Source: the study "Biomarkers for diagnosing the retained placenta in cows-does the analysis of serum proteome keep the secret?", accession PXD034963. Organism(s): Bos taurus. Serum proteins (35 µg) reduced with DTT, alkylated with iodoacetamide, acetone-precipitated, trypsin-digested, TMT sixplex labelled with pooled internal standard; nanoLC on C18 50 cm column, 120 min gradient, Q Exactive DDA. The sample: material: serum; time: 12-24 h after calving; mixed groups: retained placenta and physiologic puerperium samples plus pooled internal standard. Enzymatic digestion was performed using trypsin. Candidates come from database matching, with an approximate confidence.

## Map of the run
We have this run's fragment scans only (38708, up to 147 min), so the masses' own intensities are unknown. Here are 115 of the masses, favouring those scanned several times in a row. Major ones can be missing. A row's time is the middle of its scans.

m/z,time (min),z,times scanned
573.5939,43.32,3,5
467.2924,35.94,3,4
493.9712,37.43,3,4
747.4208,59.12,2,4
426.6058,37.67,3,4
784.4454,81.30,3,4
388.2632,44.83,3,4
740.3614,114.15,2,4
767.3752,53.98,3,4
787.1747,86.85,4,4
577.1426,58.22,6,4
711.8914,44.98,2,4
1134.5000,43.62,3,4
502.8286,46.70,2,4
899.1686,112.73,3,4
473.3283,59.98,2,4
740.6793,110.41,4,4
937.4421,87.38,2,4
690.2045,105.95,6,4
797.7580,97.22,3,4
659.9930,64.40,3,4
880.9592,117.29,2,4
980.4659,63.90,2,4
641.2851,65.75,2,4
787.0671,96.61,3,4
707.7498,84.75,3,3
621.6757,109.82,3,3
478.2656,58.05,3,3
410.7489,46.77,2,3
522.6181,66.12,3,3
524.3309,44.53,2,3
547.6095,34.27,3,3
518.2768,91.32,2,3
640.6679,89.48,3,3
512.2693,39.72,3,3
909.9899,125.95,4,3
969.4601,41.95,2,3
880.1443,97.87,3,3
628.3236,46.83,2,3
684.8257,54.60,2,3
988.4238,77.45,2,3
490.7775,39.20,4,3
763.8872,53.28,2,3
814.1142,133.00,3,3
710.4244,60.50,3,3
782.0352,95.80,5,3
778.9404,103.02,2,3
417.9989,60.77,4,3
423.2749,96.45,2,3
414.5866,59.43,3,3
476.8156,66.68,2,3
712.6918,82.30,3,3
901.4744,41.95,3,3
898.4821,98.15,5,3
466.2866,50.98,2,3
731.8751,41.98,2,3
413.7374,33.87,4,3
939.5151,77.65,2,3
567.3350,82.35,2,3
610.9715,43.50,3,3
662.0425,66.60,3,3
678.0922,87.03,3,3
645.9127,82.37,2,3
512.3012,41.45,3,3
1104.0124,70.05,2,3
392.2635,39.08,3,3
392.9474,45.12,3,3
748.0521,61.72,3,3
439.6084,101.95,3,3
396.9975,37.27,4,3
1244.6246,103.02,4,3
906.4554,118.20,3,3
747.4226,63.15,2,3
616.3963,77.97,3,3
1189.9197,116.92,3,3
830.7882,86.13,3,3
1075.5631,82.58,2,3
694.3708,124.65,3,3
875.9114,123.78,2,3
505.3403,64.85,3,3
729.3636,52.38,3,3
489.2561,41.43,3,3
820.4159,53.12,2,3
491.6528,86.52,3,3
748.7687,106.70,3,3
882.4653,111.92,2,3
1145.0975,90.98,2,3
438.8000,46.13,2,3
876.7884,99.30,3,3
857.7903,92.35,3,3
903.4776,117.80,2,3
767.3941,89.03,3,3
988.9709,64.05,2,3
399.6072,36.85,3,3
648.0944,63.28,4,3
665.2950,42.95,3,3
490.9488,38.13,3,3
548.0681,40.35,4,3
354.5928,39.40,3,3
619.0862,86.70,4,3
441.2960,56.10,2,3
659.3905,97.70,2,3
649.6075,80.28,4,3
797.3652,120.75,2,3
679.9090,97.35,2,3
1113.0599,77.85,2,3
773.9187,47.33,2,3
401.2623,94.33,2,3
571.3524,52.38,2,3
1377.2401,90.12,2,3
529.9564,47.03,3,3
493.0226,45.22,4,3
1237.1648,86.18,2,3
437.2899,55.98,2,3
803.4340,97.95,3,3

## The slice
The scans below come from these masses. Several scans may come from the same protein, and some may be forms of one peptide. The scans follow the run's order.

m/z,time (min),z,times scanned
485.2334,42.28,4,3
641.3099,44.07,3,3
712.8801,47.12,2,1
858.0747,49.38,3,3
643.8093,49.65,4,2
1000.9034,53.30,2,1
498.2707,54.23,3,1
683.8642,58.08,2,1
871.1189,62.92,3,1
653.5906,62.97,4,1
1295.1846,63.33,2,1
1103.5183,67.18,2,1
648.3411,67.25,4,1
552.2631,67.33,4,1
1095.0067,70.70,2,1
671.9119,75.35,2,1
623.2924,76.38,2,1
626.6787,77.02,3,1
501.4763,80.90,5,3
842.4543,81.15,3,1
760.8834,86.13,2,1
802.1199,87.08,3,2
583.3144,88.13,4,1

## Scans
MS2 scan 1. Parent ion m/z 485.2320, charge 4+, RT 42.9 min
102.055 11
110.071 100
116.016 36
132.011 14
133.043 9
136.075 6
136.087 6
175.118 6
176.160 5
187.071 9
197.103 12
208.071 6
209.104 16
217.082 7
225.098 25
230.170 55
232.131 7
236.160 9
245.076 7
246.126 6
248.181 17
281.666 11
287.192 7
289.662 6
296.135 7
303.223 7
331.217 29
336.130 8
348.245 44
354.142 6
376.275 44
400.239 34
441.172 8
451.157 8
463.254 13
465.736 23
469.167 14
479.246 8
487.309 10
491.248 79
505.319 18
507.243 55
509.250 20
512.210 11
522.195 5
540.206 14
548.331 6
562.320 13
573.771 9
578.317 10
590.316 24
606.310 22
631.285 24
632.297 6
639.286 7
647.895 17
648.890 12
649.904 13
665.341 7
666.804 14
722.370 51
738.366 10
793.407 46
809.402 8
Annotated peaks: none made
Match: unassigned

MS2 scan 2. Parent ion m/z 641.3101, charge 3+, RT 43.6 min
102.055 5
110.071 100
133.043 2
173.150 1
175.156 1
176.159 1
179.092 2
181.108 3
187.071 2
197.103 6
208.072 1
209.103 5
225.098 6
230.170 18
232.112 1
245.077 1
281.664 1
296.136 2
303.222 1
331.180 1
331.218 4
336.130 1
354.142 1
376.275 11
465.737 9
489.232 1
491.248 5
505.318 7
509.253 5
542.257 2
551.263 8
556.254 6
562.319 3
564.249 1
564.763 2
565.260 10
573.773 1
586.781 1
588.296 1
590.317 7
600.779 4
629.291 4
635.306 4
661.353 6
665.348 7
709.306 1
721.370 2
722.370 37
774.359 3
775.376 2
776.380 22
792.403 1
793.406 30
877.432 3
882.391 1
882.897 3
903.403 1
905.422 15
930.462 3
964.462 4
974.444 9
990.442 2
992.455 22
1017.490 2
Annotated peaks:
376.28	y1
505.32	y2
665.35	y3
722.37	y4
793.41	y5
930.46	y6
465.74	y6 2+
1017.49	y7
509.25	y7 2+
573.77	y8 2+
331.22	b1
491.25	b2
590.32	b3
661.35	b4
776.38	b5
905.42	b6
992.46	b7
565.26	b8 2+
600.78	b9 2+
629.29	b10 2+
709.31	b11 2+
564.76	y8-H2O 2+
974.44	b7-H2O
556.25	b8-H2O 2+
303.22	a1
562.32	a3
877.43	a6
964.46	a7
635.31	precursor-H2O 3+
181.11	int. HA-CO
187.07	int. AD
197.10	int. SH-CO
209.10	int. HA
225.10	int. SH
245.08	int. DE
296.14	int. SHA
336.13	int. ESH-H2O
354.14	int. ESH
102.06	imm(E)
110.07	imm(H)
133.04	imm(C(cam))
230.17	intact tag
Match: [TMT6plex]-TC[Carbamidomethyl]VADESHAGC[Carbamidomethyl]EK[TMT6plex], secure, 99%

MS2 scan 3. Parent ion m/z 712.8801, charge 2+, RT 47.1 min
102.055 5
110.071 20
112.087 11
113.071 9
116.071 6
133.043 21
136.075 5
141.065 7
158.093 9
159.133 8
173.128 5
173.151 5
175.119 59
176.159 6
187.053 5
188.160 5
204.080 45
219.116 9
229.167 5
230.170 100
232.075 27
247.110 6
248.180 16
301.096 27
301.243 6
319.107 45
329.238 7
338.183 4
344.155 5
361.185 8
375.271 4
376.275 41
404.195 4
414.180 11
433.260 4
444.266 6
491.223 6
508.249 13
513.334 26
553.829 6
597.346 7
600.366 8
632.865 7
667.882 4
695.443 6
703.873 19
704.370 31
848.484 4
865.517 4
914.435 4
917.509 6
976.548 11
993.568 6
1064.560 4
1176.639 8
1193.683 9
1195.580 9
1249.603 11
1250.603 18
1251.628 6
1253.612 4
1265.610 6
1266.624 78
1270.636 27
Annotated peaks:
175.12	y1
361.19	y3
508.25	y4
865.52	y5
433.26	y5 2+
993.57	y6
553.83	y7 2+
1193.68	y8
597.35	y8 2+
632.87	y9 2+
232.08	b2
319.11	b3
917.51	b6
158.09	y1-NH3
344.16	y3-NH3
491.22	y4-NH3
848.48	y5-NH3
976.55	y6-NH3
301.10	b3-H2O
414.18	b4-H2O
133.04	a1
204.08	a2
703.87	precursor-H2O 2+
704.37	precursor-NH3 2+
102.06	imm(E)
112.09	imm(R-NH3)
230.17	intact tag
Match: C[Carbamidomethyl]ASIQK[TMT6plex]FGER, uncertain, 50% or C[Carbamidomethyl]ASLQK[TMT6plex]FGER, uncertain, 50%
Mass alone cannot separate the I and L versions.

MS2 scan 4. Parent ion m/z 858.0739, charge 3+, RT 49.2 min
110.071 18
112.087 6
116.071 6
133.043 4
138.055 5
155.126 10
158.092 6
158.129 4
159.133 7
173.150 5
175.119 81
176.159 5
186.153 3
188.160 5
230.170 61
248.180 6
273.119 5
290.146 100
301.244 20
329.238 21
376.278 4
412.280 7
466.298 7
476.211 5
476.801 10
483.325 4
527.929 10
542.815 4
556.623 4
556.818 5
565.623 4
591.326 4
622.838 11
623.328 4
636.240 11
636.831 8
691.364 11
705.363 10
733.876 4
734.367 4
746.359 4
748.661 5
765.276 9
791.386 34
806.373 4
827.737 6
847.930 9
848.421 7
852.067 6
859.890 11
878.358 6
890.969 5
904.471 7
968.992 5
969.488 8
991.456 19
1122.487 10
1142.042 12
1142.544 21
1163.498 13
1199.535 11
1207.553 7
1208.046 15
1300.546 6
Annotated peaks:
175.12	y1
290.15	y2
476.21	y4
636.24	y5
765.28	y6
878.36	y7
991.46	y8
1163.50	y10
1300.55	y11
1122.49	y16 2+
748.66	y16 3+
329.24	b1
466.30	b2
412.28	b3 2+
476.80	b4 2+
556.82	b5 2+
636.83	b6 2+
705.36	b7 2+
733.88	b8 2+
791.39	b9 2+
847.93	b10 2+
904.47	b11 2+
968.99	b12 2+
1142.04	b15 2+
1199.54	b16 2+
158.09	y1-NH3
273.12	y2-NH3
301.24	a1
852.07	precursor-H2O 3+
110.07	imm(H)
112.09	imm(R-NH3)
133.04	imm(C(cam))
230.17	intact tag
969.49	b12 2+ M+1
1142.54	b15 2+ M+1
Match: [TMT6plex]-VHK[TMT6plex]EC[Carbamidomethyl]C[Carbamidomethyl]HGDLLEC[Carbamidomethyl]ADDR, secure, 99%

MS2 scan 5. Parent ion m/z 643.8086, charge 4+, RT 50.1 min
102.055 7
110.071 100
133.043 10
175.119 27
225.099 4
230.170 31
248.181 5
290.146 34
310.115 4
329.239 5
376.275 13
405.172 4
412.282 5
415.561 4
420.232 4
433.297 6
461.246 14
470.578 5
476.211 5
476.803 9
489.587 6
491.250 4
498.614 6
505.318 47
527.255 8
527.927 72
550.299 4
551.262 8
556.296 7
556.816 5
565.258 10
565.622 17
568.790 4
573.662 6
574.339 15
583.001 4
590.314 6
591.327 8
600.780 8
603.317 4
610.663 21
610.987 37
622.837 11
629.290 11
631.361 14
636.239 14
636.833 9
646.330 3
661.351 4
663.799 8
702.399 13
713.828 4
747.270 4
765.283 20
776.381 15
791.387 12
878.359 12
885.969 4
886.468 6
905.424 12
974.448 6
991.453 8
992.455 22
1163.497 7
Same neutral mass as scan 4, in a different charge state. The peaks in common include that scan's y1, y2, y4, y5, y6, y7, y8 and y10.
Annotated peaks:
175.12	y1
290.15	y2
405.17	y3
476.21	y4
636.24	y5
765.28	y6
878.36	y7
991.45	y8
1163.50	y10
329.24	b1
412.28	b3 2+
476.80	b4 2+
556.82	b5 2+
636.83	b6 2+
470.58	b7 3+
489.59	b8 3+
791.39	b9 2+
527.93	b9 3+
565.62	b10 3+
603.32	b11 3+
646.33	b12 3+
310.12	y5-NH3 2+
747.27	y6-H2O
102.06	imm(E)
110.07	imm(H)
133.04	imm(C(cam))
230.17	intact tag
Match: [TMT6plex]-VHK[TMT6plex]EC[Carbamidomethyl]C[Carbamidomethyl]HGDLLEC[Carbamidomethyl]ADDR, secure, 99%

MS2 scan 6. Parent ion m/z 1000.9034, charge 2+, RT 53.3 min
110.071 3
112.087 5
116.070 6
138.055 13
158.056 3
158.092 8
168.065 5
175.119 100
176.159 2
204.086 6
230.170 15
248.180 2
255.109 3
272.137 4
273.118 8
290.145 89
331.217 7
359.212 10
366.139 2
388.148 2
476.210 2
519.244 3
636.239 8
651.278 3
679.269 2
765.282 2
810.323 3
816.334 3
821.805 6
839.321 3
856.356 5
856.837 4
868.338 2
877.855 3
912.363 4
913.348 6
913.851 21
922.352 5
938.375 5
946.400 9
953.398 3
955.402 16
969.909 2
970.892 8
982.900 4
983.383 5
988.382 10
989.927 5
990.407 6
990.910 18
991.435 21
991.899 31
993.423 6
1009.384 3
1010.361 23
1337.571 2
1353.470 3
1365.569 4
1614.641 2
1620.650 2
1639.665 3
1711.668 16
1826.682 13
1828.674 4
Annotated peaks: none made
Match: unknown

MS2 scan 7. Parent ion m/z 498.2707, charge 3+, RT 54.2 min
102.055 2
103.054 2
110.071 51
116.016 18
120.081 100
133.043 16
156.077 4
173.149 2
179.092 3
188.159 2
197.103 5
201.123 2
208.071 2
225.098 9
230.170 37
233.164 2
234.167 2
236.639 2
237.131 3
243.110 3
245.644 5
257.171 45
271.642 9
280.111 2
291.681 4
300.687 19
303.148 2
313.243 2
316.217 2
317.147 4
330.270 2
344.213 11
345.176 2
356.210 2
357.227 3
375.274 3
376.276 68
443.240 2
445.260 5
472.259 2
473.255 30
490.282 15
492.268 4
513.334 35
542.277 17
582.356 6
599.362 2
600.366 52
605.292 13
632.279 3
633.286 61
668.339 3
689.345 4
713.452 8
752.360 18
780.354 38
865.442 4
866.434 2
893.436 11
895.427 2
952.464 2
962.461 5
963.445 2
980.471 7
Annotated peaks:
376.28	y1
513.33	y2
257.17	y2 2+
600.37	y3
300.69	y3 2+
713.45	y4
357.23	y4 2+
344.21	b1
473.26	b2
633.29	b3
780.35	b4
893.44	b5
980.47	b6
582.36	y3-H2O
291.68	y3-H2O 2+
962.46	b6-H2O
963.45	b6-NH3
316.22	a1
445.26	a2
605.29	a3
752.36	a4
865.44	a5
492.27	precursor-H2O 3+
197.10	int. SH-CO
201.12	int. LS
225.10	int. SH
102.06	imm(E)
110.07	imm(H)
120.08	imm(F)
133.04	imm(C(cam))
230.17	intact tag
Match: [TMT6plex]-NEC[Carbamidomethyl]FLSHK[TMT6plex], secure, 99%

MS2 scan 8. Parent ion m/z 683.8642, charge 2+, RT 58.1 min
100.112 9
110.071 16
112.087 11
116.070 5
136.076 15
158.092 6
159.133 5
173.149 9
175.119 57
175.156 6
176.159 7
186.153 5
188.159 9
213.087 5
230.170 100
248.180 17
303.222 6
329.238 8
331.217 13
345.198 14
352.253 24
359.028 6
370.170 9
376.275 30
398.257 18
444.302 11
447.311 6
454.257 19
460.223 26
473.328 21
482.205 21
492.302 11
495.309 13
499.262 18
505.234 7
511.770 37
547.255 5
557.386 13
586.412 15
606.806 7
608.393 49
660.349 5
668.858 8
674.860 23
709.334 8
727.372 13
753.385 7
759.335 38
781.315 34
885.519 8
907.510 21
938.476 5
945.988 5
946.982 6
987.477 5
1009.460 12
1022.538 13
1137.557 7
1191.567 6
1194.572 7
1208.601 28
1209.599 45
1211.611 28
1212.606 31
Annotated peaks:
376.28	y1
473.33	y2
586.41	y3
907.51	y6
454.26	y6 2+
1022.54	y7
511.77	y7 2+
345.20	b1
460.22	b2
547.26	b3
781.32	b5
674.86	precursor-H2O 2+
230.17	intact tag
Match: [TMT6plex]-DDSPDLPK[TMT6plex] with a sodium ion in place of a proton (+21.982 Da) (unlocalised), probable, 90%

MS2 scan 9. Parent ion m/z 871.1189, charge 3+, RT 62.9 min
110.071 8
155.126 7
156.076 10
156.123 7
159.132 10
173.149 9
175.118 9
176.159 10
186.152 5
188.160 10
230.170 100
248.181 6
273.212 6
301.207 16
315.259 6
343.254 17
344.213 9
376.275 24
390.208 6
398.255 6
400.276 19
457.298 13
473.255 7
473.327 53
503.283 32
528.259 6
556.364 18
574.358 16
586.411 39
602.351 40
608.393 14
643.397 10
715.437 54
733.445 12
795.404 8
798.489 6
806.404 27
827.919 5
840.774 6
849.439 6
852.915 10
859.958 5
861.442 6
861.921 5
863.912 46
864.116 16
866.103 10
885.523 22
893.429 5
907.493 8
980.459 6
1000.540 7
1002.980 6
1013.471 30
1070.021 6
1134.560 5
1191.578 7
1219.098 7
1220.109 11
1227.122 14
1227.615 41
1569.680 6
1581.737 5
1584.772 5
Against scan 8, the neutral mass is about 1244.62 Da heavier. The peaks in common include scan 8's y1, y2 and y3.
Annotated peaks:
376.28	y1
473.33	y2
586.41	y3
798.49	y5
885.52	y6
1000.54	y7
859.96	y11 2+
1134.56	y15 2+
344.21	b1
473.26	b2
893.43	b5
980.46	b6
806.40	b9 2+
863.91	b10 2+
1013.47	b13 2+
1070.02	b14 2+
907.49	y12-H2O 2+
110.07	imm(H)
230.17	intact tag
Match: [TMT6plex]-NEC[Carbamidomethyl]FLSHK[TMT6plex]DDSPDLPK[TMT6plex] and a sodium ion in place of a proton (+21.982 Da), position not fixed by the fragments, probable, 90%

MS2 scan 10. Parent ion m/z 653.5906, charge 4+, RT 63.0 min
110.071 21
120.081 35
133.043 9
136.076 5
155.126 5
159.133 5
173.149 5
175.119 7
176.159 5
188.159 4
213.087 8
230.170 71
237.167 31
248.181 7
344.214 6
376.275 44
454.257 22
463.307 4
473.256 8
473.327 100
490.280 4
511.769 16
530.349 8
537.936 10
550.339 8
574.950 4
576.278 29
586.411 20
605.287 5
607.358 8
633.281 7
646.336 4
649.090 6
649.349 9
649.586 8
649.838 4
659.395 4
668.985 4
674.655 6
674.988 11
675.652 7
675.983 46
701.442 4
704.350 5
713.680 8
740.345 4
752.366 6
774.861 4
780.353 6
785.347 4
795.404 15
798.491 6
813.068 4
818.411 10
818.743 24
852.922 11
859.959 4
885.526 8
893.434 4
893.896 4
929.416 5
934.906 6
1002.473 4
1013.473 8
Same neutral mass as scan 9, at another charge and at about the same time. A modification may sit on another residue here, which would move the fragments between the two sites. The peaks in common include that scan's b5, b13 2+, y1, y2, y3, y5, y6 and y11 2+.
Annotated peaks:
376.28	y1
473.33	y2
237.17	y2 2+
586.41	y3
701.44	y4
798.49	y5
885.53	y6
511.77	y7 2+
859.96	y11 2+
344.21	b1
473.26	b2
633.28	b3
780.35	b4
893.43	b5
795.40	b9 2+
576.28	b10 3+
605.29	b11 3+
1013.47	b13 2+
675.98	b13 3+
713.68	b14 3+
649.09	precursor-H2O 4+
213.09	int. PD
110.07	imm(H)
120.08	imm(F)
133.04	imm(C(cam))
230.17	intact tag
Match: [TMT6plex]-NEC[Carbamidomethyl]FLSHK[TMT6plex]DDSPDLPK[TMT6plex] with a sodium ion in place of a proton (+21.982 Da) (unlocalised), probable, 90%

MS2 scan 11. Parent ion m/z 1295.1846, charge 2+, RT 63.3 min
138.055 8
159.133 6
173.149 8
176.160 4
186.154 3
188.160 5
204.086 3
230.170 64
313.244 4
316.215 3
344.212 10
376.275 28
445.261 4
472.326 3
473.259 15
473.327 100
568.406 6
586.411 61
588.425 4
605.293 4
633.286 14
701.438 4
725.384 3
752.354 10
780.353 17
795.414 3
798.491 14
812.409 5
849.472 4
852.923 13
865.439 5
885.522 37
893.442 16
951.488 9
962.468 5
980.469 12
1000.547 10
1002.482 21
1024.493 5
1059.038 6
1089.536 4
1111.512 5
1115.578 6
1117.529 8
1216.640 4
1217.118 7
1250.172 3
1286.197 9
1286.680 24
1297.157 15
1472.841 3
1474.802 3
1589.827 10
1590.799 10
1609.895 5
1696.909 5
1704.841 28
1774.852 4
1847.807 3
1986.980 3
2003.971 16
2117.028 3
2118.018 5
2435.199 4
Against scan 10, the neutral mass is about 21.98 Da lighter. The peaks in common include that scan's b5, b9 2+, y1, y2, y3, y4, y5 and y6. Shifted by that mass, divided by the ion's charge: that scan's b13 2+ to 1002.48.
Annotated peaks:
376.28	y1
473.33	y2
586.41	y3
701.44	y4
798.49	y5
885.52	y6
1000.55	y7
1115.58	y8
1472.84	y9
1609.90	y10
1696.91	y11
344.21	b1
473.26	b2
633.29	b3
780.35	b4
893.44	b5
980.47	b6
1117.53	b7
1474.80	b8
1589.83	b9
795.41	b9 2+
1704.84	b10
852.92	b10 2+
2003.97	b13
1002.48	b13 2+
2117.03	b14
568.41	y3-H2O
962.47	b6-H2O
1774.85	b11-NH3
316.22	a1
445.26	a2
605.29	a3
865.44	a5
1089.54	a7
1286.68	precursor-NH3 2+
230.17	intact tag
2118.02	b14 M+1
Match: [TMT6plex]-NEC[Carbamidomethyl]FLSHK[TMT6plex]DDSPDLPK[TMT6plex], secure, 99%

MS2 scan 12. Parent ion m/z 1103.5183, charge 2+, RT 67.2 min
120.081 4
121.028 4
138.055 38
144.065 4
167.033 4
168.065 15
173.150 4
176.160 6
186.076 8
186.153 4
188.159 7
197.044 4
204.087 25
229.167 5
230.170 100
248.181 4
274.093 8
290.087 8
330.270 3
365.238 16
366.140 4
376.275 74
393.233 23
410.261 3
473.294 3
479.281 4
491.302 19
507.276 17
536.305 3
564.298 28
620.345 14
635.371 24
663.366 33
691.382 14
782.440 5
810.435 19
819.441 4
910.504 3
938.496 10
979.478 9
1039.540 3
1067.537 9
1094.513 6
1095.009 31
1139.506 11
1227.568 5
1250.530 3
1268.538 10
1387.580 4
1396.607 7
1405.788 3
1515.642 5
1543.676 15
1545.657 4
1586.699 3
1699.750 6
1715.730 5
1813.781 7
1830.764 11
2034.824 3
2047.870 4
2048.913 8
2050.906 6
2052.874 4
Annotated peaks:
376.28	y1
491.30	y2
620.35	y3
691.38	y4
819.44	y5
979.48	y6
1139.51	y7
1268.54	y8
1396.61	y9
1543.68	y10
1699.75	y12
393.23	b1
507.28	b2
564.30	b3
663.37	b4
810.44	b5
938.50	b6
1067.54	b7
1227.57	b8
1515.64	b10
1586.70	b11
1715.73	b12
1830.76	b13
473.29	y2-H2O
1250.53	y8-H2O
365.24	a1
479.28	a2
536.31	a3
635.37	a4
782.44	a5
910.50	a6
1039.54	a7
1094.51	precursor-H2O 2+
1095.01	precursor-NH3 2+
120.08	imm(F)
230.17	intact tag
Match: [TMT6plex]-YNGVFQEC[Carbamidomethyl]C[Carbamidomethyl]QAEDK[TMT6plex], secure, 99%

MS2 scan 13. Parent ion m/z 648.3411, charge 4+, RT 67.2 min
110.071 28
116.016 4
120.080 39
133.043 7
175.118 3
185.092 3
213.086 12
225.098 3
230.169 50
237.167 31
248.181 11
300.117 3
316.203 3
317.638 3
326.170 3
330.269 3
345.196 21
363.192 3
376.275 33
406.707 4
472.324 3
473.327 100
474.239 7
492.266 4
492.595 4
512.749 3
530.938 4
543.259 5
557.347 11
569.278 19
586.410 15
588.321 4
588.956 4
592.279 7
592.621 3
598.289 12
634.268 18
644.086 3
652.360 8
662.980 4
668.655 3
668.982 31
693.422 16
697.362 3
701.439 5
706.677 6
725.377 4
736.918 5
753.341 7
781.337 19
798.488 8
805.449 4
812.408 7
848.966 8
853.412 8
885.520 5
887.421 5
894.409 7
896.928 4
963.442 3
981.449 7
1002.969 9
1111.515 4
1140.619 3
Against scan 11, the neutral mass is about 0.98 Da heavier. Shared peaks include scan 11's y1, y2, y3, y4, y5 and y6. Moved by the same mass: that scan's b1 to 345.20, b2 to 474.24, b3 to 634.27, b4 to 781.34, b6 to 981.45.
Annotated peaks:
376.28	y1
473.33	y2
237.17	y2 2+
586.41	y3
701.44	y4
798.49	y5
885.52	y6
736.92	y9 2+
805.45	y10 2+
848.97	y11 2+
345.20	b1
474.24	b2
634.27	b3
781.34	b4
981.45	b6
492.60	b8 3+
530.94	b9 3+
853.41	b10 2+
569.28	b10 3+
896.93	b11 2+
598.29	b11 3+
1002.97	b13 2+
668.98	b13 3+
706.68	b14 3+
492.27	y7-NH3 2+
963.44	b6-H2O
753.34	a4
644.09	precursor-NH3 4+
185.09	int. SP
213.09	int. PD
225.10	int. SH
300.12	int. DSP
326.17	int. PDL
588.32	int. K[TMT6plex]DD
725.38	int. HK[TMT6plex]DD
110.07	imm(H)
120.08	imm(F)
133.04	imm(C(cam))
230.17	intact tag
Match: [TMT6plex]-N[Deamidated]EC[Carbamidomethyl]FLSHK[TMT6plex]DDSPDLPK[TMT6plex], secure, 99%

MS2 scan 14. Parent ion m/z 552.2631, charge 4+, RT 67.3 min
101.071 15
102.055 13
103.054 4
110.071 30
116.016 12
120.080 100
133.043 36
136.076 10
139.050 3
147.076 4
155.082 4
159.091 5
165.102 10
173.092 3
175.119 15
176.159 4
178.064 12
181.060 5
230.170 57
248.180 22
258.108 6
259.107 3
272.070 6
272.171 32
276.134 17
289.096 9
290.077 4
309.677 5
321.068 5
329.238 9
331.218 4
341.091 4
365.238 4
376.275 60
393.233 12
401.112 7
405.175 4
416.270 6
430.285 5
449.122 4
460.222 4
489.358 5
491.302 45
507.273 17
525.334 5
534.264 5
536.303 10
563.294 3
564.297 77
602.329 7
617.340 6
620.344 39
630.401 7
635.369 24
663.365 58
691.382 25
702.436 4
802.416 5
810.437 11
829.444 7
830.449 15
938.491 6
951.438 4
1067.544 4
The same neutral mass as scan 12, at another charge and at about the same time. Shared peaks include that scan's b4, b5, b6, b7, y1, y2, y3 and y4.
Annotated peaks:
376.28	y1
491.30	y2
620.34	y3
691.38	y4
393.23	b1
507.27	b2
564.30	b3
663.37	b4
810.44	b5
938.49	b6
1067.54	b7
602.33	y3-H2O
802.42	y5-NH3
365.24	a1
536.30	a3
635.37	a4
258.11	int. QE
276.13	int. FQ
289.10	int. C[Carbamidomethyl]Q
321.07	int. C[Carbamidomethyl]C[Carbamidomethyl]
405.18	int. FQE
101.07	imm(Q)
102.06	imm(E)
120.08	imm(F)
133.04	imm(C(cam))
136.08	imm(Y)
230.17	intact tag
Match: [TMT6plex]-YNGVFQEC[Carbamidomethyl]C[Carbamidomethyl]QAEDK[TMT6plex], secure, 99%

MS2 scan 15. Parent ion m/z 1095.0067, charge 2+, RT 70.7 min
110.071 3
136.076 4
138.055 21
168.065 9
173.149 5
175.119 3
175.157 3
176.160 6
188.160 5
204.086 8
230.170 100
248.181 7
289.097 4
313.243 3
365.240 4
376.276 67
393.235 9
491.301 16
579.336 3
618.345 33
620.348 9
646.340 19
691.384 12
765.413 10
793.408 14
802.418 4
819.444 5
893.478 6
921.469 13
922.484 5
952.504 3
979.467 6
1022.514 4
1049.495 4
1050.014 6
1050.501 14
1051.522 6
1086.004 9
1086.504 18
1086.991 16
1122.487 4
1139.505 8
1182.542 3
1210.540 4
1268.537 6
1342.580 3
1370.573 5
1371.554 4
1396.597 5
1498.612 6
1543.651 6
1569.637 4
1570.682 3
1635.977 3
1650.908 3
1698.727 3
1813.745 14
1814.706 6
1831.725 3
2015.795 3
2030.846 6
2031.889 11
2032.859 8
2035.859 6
Relative to scan 12, the neutral mass is about 17.02 Da lighter. The peaks in common include scan 12's y3, y4, y5, y6, y7, y8, y9 and y10. Moved by the same mass: that scan's b4 to 646.34, b5 to 793.41, b6 to 921.47, b7 to 1050.50, b8 to 1210.54.
Annotated peaks:
376.28	y1
491.30	y2
620.35	y3
691.38	y4
819.44	y5
979.47	y6
1139.51	y7
1268.54	y8
1396.60	y9
1543.65	y10
393.24	b1
646.34	b4
793.41	b5
921.47	b6
1050.50	b7
1210.54	b8
1370.57	b9
1498.61	b10
1569.64	b11
1698.73	b12
1813.75	b13
802.42	y5-NH3
1122.49	y7-NH3
365.24	a1
618.35	a4
765.41	a5
893.48	a6
1022.51	a7
1182.54	a8
1342.58	a9
1086.00	precursor-H2O 2+
1086.50	precursor-NH3 2+
289.10	int. C[Carbamidomethyl]Q
136.08	imm(Y)
230.17	intact tag
Match: [TMT6plex]-YN[Ammonia-loss]GVFQEC[Carbamidomethyl]C[Carbamidomethyl]QAEDK[TMT6plex], favoured, 70%

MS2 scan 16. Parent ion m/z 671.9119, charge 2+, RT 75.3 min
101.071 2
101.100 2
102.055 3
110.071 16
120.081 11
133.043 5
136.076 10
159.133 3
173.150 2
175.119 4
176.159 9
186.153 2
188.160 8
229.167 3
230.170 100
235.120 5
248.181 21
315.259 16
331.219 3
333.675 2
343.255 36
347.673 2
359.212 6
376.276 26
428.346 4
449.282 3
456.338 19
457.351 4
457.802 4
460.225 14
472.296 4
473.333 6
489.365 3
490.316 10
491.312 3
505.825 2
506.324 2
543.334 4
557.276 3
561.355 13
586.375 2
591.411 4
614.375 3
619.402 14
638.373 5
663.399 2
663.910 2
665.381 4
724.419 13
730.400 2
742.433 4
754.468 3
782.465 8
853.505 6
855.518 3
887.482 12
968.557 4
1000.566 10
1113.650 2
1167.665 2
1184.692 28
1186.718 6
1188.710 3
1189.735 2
Annotated peaks:
376.28	y1
490.32	y2
561.36	y3
724.42	y4
887.48	y5
1000.57	y6
343.26	b1
456.34	b2
619.40	b3
782.47	b4
853.51	b5
315.26	a1
428.35	a2
591.41	a3
754.47	a4
663.40	precursor-NH3 2+
136.08	imm(Y)
230.17	intact tag
Match: [TMT6plex]-LLYYANK[TMT6plex], secure, 99%

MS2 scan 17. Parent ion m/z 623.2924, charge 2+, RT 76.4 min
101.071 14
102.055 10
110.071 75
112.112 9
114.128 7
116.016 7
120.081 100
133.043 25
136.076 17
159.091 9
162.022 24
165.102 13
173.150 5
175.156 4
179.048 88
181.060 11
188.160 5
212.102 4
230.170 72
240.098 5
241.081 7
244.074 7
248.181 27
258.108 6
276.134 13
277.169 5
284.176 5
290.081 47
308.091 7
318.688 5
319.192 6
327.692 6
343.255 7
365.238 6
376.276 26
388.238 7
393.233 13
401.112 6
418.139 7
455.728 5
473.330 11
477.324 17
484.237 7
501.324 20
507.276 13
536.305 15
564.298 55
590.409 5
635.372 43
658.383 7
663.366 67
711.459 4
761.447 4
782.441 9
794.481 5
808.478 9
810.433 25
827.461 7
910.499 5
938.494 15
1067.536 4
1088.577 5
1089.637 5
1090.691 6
Relative to scan 12, the neutral mass is about 960.45 Da lighter. The peaks in common include scan 12's b1, b2, b3, b4, b5, b6 and b7. Shifted by that mass: scan 12's y7 to 179.05 (y1 here), y8 to 308.09 (y2 here).
Annotated peaks:
179.05	y1
308.09	y2
393.23	b1
507.28	b2
564.30	b3
663.37	b4
810.43	b5
938.49	b6
1067.54	b7
290.08	y2-H2O
418.14	y3-H2O
365.24	a1
536.31	a3
635.37	a4
782.44	a5
910.50	a6
240.10	int. QE-H2O
258.11	int. QE
276.13	int. FQ
101.07	imm(Q)
102.06	imm(E)
120.08	imm(F)
133.04	imm(C(cam))
136.08	imm(Y)
230.17	intact tag
Match: [TMT6plex]-YNGVFQEC[Carbamidomethyl], secure, 99%

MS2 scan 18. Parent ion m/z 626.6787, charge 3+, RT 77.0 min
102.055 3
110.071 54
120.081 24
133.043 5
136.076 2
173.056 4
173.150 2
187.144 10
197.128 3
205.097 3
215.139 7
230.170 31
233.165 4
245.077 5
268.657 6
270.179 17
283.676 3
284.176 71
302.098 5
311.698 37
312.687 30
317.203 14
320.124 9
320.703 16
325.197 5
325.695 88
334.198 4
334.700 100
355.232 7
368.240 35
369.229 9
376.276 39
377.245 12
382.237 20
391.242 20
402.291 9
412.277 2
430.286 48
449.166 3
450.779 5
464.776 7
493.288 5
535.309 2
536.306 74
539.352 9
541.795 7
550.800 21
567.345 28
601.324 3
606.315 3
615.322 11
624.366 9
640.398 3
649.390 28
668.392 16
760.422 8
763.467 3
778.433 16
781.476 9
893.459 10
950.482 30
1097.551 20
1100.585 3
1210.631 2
Annotated peaks:
376.28	y1
536.31	y2
268.66	y2 2+
649.39	y3
325.20	y3 2+
778.43	y4
893.46	y5
950.48	y6
1097.55	y7
1210.63	y8
317.20	b1
430.29	b2
567.35	b3
284.18	b3 2+
668.39	b4
334.70	b4 2+
781.48	b5
391.24	b5 2+
464.78	b6 2+
493.29	b7 2+
1100.59	b8
550.80	b8 2+
615.32	b9 2+
760.42	y4-H2O
412.28	b2-H2O
325.70	b4-H2O 2+
763.47	b5-H2O
382.24	b5-H2O 2+
541.80	b8-H2O 2+
606.32	b9-H2O 2+
402.29	a2
539.35	a3
640.40	a4
173.06	int. GD
187.14	int. TL-CO
197.13	int. TL-H2O
205.10	int. FG
215.14	int. TL
245.08	int. DE
302.10	int. GDE
320.12	int. FGD
449.17	int. FGDE
102.06	imm(E)
110.07	imm(H)
120.08	imm(F)
133.04	imm(C(cam))
230.17	intact tag
Match: [TMT6plex]-SLHTLFGDELC[Carbamidomethyl]K[TMT6plex], secure, 99%

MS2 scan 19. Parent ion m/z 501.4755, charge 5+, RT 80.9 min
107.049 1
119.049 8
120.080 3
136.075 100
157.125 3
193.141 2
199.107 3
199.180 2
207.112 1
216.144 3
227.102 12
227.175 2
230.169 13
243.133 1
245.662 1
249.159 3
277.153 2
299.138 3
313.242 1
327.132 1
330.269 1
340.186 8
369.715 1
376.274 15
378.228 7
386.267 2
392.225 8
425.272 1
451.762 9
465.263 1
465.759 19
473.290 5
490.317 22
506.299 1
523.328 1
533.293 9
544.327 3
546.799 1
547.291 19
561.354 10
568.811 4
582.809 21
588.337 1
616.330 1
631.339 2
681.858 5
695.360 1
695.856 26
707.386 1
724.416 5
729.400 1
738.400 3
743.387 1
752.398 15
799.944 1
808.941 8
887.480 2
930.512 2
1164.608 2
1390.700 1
Against scan 16, this peptide measures about 1160.53 Da heavier. The peaks in common include that scan's y1, y2, y3, y4 and y5.
Annotated peaks:
376.27	y1
490.32	y2
245.66	y2 2+
561.35	y3
724.42	y4
887.48	y5
386.27	b1
523.33	b2
392.23	b4 2+
930.51	b5
465.76	b5 2+
547.29	b6 2+
1164.61	b7
582.81	b7 2+
631.34	b8 2+
1390.70	b9
695.86	b9 2+
752.40	b10 2+
808.94	b11 2+
473.29	y2-NH3
544.33	y3-NH3
707.39	y4-NH3
506.30	b2-NH3
743.39	b10-H2O 2+
199.11	int. PE-CO
199.18	int. LL-CO
227.10	int. PE
227.18	int. LL
243.13	int. EL
249.16	int. LY-CO
277.15	int. LY
299.14	int. YY-CO
327.13	int. YY
340.19	int. PEL
616.33	int. PELLY
120.08	imm(F)
136.08	imm(Y)
230.17	intact tag
Match: [TMT6plex]-RHPYFYAPELLYYANK[TMT6plex], secure, 99%

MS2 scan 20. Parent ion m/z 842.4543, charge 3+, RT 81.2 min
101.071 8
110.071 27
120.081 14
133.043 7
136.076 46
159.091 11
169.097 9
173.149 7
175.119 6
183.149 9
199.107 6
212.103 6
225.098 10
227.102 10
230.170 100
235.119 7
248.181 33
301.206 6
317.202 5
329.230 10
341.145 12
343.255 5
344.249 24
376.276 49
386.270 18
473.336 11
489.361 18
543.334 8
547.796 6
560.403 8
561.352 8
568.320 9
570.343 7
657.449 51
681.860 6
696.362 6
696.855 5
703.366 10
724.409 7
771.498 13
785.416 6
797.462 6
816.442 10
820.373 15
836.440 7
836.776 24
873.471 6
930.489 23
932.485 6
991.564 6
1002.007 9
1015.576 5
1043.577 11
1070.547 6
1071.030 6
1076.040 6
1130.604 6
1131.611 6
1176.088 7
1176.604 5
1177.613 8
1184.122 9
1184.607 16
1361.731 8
Annotated peaks: none made
Match: no peptide assigned

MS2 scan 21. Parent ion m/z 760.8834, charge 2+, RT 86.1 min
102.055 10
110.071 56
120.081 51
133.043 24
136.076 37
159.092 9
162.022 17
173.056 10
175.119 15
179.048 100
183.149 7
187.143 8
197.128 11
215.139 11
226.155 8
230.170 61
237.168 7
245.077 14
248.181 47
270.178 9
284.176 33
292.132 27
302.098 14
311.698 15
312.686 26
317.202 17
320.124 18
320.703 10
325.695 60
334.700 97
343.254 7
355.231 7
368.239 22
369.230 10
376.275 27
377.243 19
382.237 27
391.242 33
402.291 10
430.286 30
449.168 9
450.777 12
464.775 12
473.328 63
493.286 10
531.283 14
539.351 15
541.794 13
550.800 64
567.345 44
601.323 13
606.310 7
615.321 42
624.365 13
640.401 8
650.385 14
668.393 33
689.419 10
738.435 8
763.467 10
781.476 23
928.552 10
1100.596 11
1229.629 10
Against scan 18, the neutral mass is about 357.26 Da lighter. Shared peaks include scan 18's b4, b5, b5 2+, b6 2+, b7 2+, b8, b8 2+ and b9 2+. Shifted by that mass: scan 18's y2 to 179.05 (y1 here), y3 to 292.13 (y2 here).
Annotated peaks:
179.05	y1
292.13	y2
317.20	b1
430.29	b2
567.35	b3
668.39	b4
781.48	b5
391.24	b5 2+
928.55	b6
464.78	b6 2+
493.29	b7 2+
1100.60	b8
550.80	b8 2+
1229.63	b9
615.32	b9 2+
650.39	b4-H2O
763.47	b5-H2O
382.24	b5-H2O 2+
541.79	b8-H2O 2+
606.31	b9-H2O 2+
402.29	a2
539.35	a3
640.40	a4
173.06	int. GD
187.14	int. TL-CO
197.13	int. TL-H2O
215.14	int. TL
245.08	int. DE
302.10	int. GDE
320.12	int. FGD
449.17	int. FGDE
102.06	imm(E)
110.07	imm(H)
120.08	imm(F)
133.04	imm(C(cam))
230.17	intact tag
Match: [TMT6plex]-SLHTLFGDELC[Carbamidomethyl], secure, 99%

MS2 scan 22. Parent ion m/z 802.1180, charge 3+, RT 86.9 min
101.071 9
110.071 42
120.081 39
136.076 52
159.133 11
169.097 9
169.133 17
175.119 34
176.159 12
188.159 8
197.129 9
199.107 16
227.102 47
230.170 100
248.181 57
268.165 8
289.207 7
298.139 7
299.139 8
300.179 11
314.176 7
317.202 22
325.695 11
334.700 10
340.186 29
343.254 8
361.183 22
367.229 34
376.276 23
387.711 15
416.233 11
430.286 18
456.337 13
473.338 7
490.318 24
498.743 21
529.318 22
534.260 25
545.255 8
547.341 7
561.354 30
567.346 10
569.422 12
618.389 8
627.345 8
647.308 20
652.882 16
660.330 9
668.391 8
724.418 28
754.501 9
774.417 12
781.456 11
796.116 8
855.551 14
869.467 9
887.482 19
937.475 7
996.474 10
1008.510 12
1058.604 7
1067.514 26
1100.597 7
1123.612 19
Compared with scan 18, the neutral mass is about 526.32 Da heavier. The peaks in common include scan 18's b1, b2, b3, b4, b4 2+ and b8.
Annotated peaks:
175.12	y1
652.88	y9 2+
317.20	b1
430.29	b2
567.35	b3
668.39	b4
334.70	b4 2+
1100.60	b8
325.70	b4-H2O 2+
289.21	a1
796.12	precursor-H2O 3+
110.07	imm(H)
120.08	imm(F)
230.17	intact tag
Match: [TMT6plex]-SLHTLFGDELC[Carbamidomethyl]K[TMT6plex]VASLR, probable, 90%

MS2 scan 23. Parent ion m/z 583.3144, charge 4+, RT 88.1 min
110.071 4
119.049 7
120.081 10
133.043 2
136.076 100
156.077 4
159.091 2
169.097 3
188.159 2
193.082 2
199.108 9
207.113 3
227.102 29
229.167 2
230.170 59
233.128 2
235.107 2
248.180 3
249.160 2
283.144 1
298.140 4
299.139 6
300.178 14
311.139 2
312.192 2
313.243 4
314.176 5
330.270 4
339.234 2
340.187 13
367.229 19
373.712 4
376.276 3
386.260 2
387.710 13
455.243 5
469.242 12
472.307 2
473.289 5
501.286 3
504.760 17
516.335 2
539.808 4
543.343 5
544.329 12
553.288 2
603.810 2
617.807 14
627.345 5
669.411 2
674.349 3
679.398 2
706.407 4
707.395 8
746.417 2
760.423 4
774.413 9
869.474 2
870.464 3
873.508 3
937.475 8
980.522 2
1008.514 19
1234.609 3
Annotated peaks:
376.28	y1
473.29	y2
544.33	y3
707.40	y4
367.23	b1
627.35	b3
314.18	b3 2+
774.41	b4
387.71	b4 2+
937.48	b5
469.24	b5 2+
1008.51	b6
504.76	b6 2+
553.29	b7 2+
1234.61	b8
617.81	b8 2+
674.35	b9 2+
339.23	a1
746.42	a4
980.52	a6
169.10	int. AP
199.11	int. PE-CO
207.11	int. YA-CO
227.10	int. PE
235.11	int. YA
283.14	int. YF-CO
298.14	int. APE
311.14	int. YF
340.19	int. PEL
110.07	imm(H)
120.08	imm(F)
136.08	imm(Y)
230.17	intact tag
Match: [TMT6plex]-HPYFYAPELLYYAN[Ammonia-loss]K[TMT6plex], favoured, 75%

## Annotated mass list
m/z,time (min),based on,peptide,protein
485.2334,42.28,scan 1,unknown,-
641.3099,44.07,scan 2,[TMT6plex]-TC[Carbamidomethyl]VADESHAGC[Carbamidomethyl]EK[TMT6plex],ALB
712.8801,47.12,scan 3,C[Carbamidomethyl]ASIQK[TMT6plex]FGER (I or L uncertain),ALB
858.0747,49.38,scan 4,[TMT6plex]-VHK[TMT6plex]EC[Carbamidomethyl]C[Carbamidomethyl]HGDLLEC[Carbamidomethyl]ADDR,ALB
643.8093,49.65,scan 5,[TMT6plex]-VHK[TMT6plex]EC[Carbamidomethyl]C[Carbamidomethyl]HGDLLEC[Carbamidomethyl]ADDR,ALB
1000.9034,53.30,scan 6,unknown,-
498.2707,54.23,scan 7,[TMT6plex]-NEC[Carbamidomethyl]FLSHK[TMT6plex],ALB
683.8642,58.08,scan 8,[TMT6plex]-DDSPDLPK[TMT6plex] + a sodium ion in place of a proton (+21.982 Da) (site open),ALB
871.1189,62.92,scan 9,"[TMT6plex]-NEC[Carbamidomethyl]FLSHK[TMT6plex]DDSPDLPK[TMT6plex] and a sodium ion in place of a proton (+21.982 Da), position not fixed by the fragments",ALB
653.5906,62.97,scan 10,"[TMT6plex]-NEC[Carbamidomethyl]FLSHK[TMT6plex]DDSPDLPK[TMT6plex] and a sodium ion in place of a proton (+21.982 Da), position not fixed by the fragments",ALB
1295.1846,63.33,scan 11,[TMT6plex]-NEC[Carbamidomethyl]FLSHK[TMT6plex]DDSPDLPK[TMT6plex],ALB
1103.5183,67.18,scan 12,[TMT6plex]-YNGVFQEC[Carbamidomethyl]C[Carbamidomethyl]QAEDK[TMT6plex],ALB
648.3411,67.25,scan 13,[TMT6plex]-N[Deamidated]EC[Carbamidomethyl]FLSHK[TMT6plex]DDSPDLPK[TMT6plex],ALB
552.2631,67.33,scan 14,[TMT6plex]-YNGVFQEC[Carbamidomethyl]C[Carbamidomethyl]QAEDK[TMT6plex],ALB
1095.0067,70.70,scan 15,[TMT6plex]-YN[Ammonia-loss]GVFQEC[Carbamidomethyl]C[Carbamidomethyl]QAEDK[TMT6plex] (uncertain),"ALB, if the peptide is right"
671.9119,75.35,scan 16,[TMT6plex]-LLYYANK[TMT6plex],ALB
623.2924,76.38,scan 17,[TMT6plex]-YNGVFQEC[Carbamidomethyl],ALB
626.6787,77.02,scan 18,[TMT6plex]-SLHTLFGDELC[Carbamidomethyl]K[TMT6plex],ALB
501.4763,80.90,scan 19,[TMT6plex]-RHPYFYAPELLYYANK[TMT6plex],ALB
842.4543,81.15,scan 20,unknown,-
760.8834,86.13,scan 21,[TMT6plex]-SLHTLFGDELC[Carbamidomethyl],ALB
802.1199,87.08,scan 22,[TMT6plex]-SLHTLFGDELC[Carbamidomethyl]K[TMT6plex]VASLR,ALB
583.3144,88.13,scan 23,[TMT6plex]-HPYFYAPELLYYAN[Ammonia-loss]K[TMT6plex] (uncertain),"ALB, if the peptide is right"

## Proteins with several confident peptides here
- Scans 2, 3, 4, 5, 7, 8, 9, 10, 11, 12, 13, 14, 16, 17, 18, 19, 21 and 22: 13 peptides of Albumin (ALB, P02769). These scans cover residues 76-105, 123-138, 168-197, 223-232 and 264-280 of its 607 residues. Scans 15 and 23 may belong here too.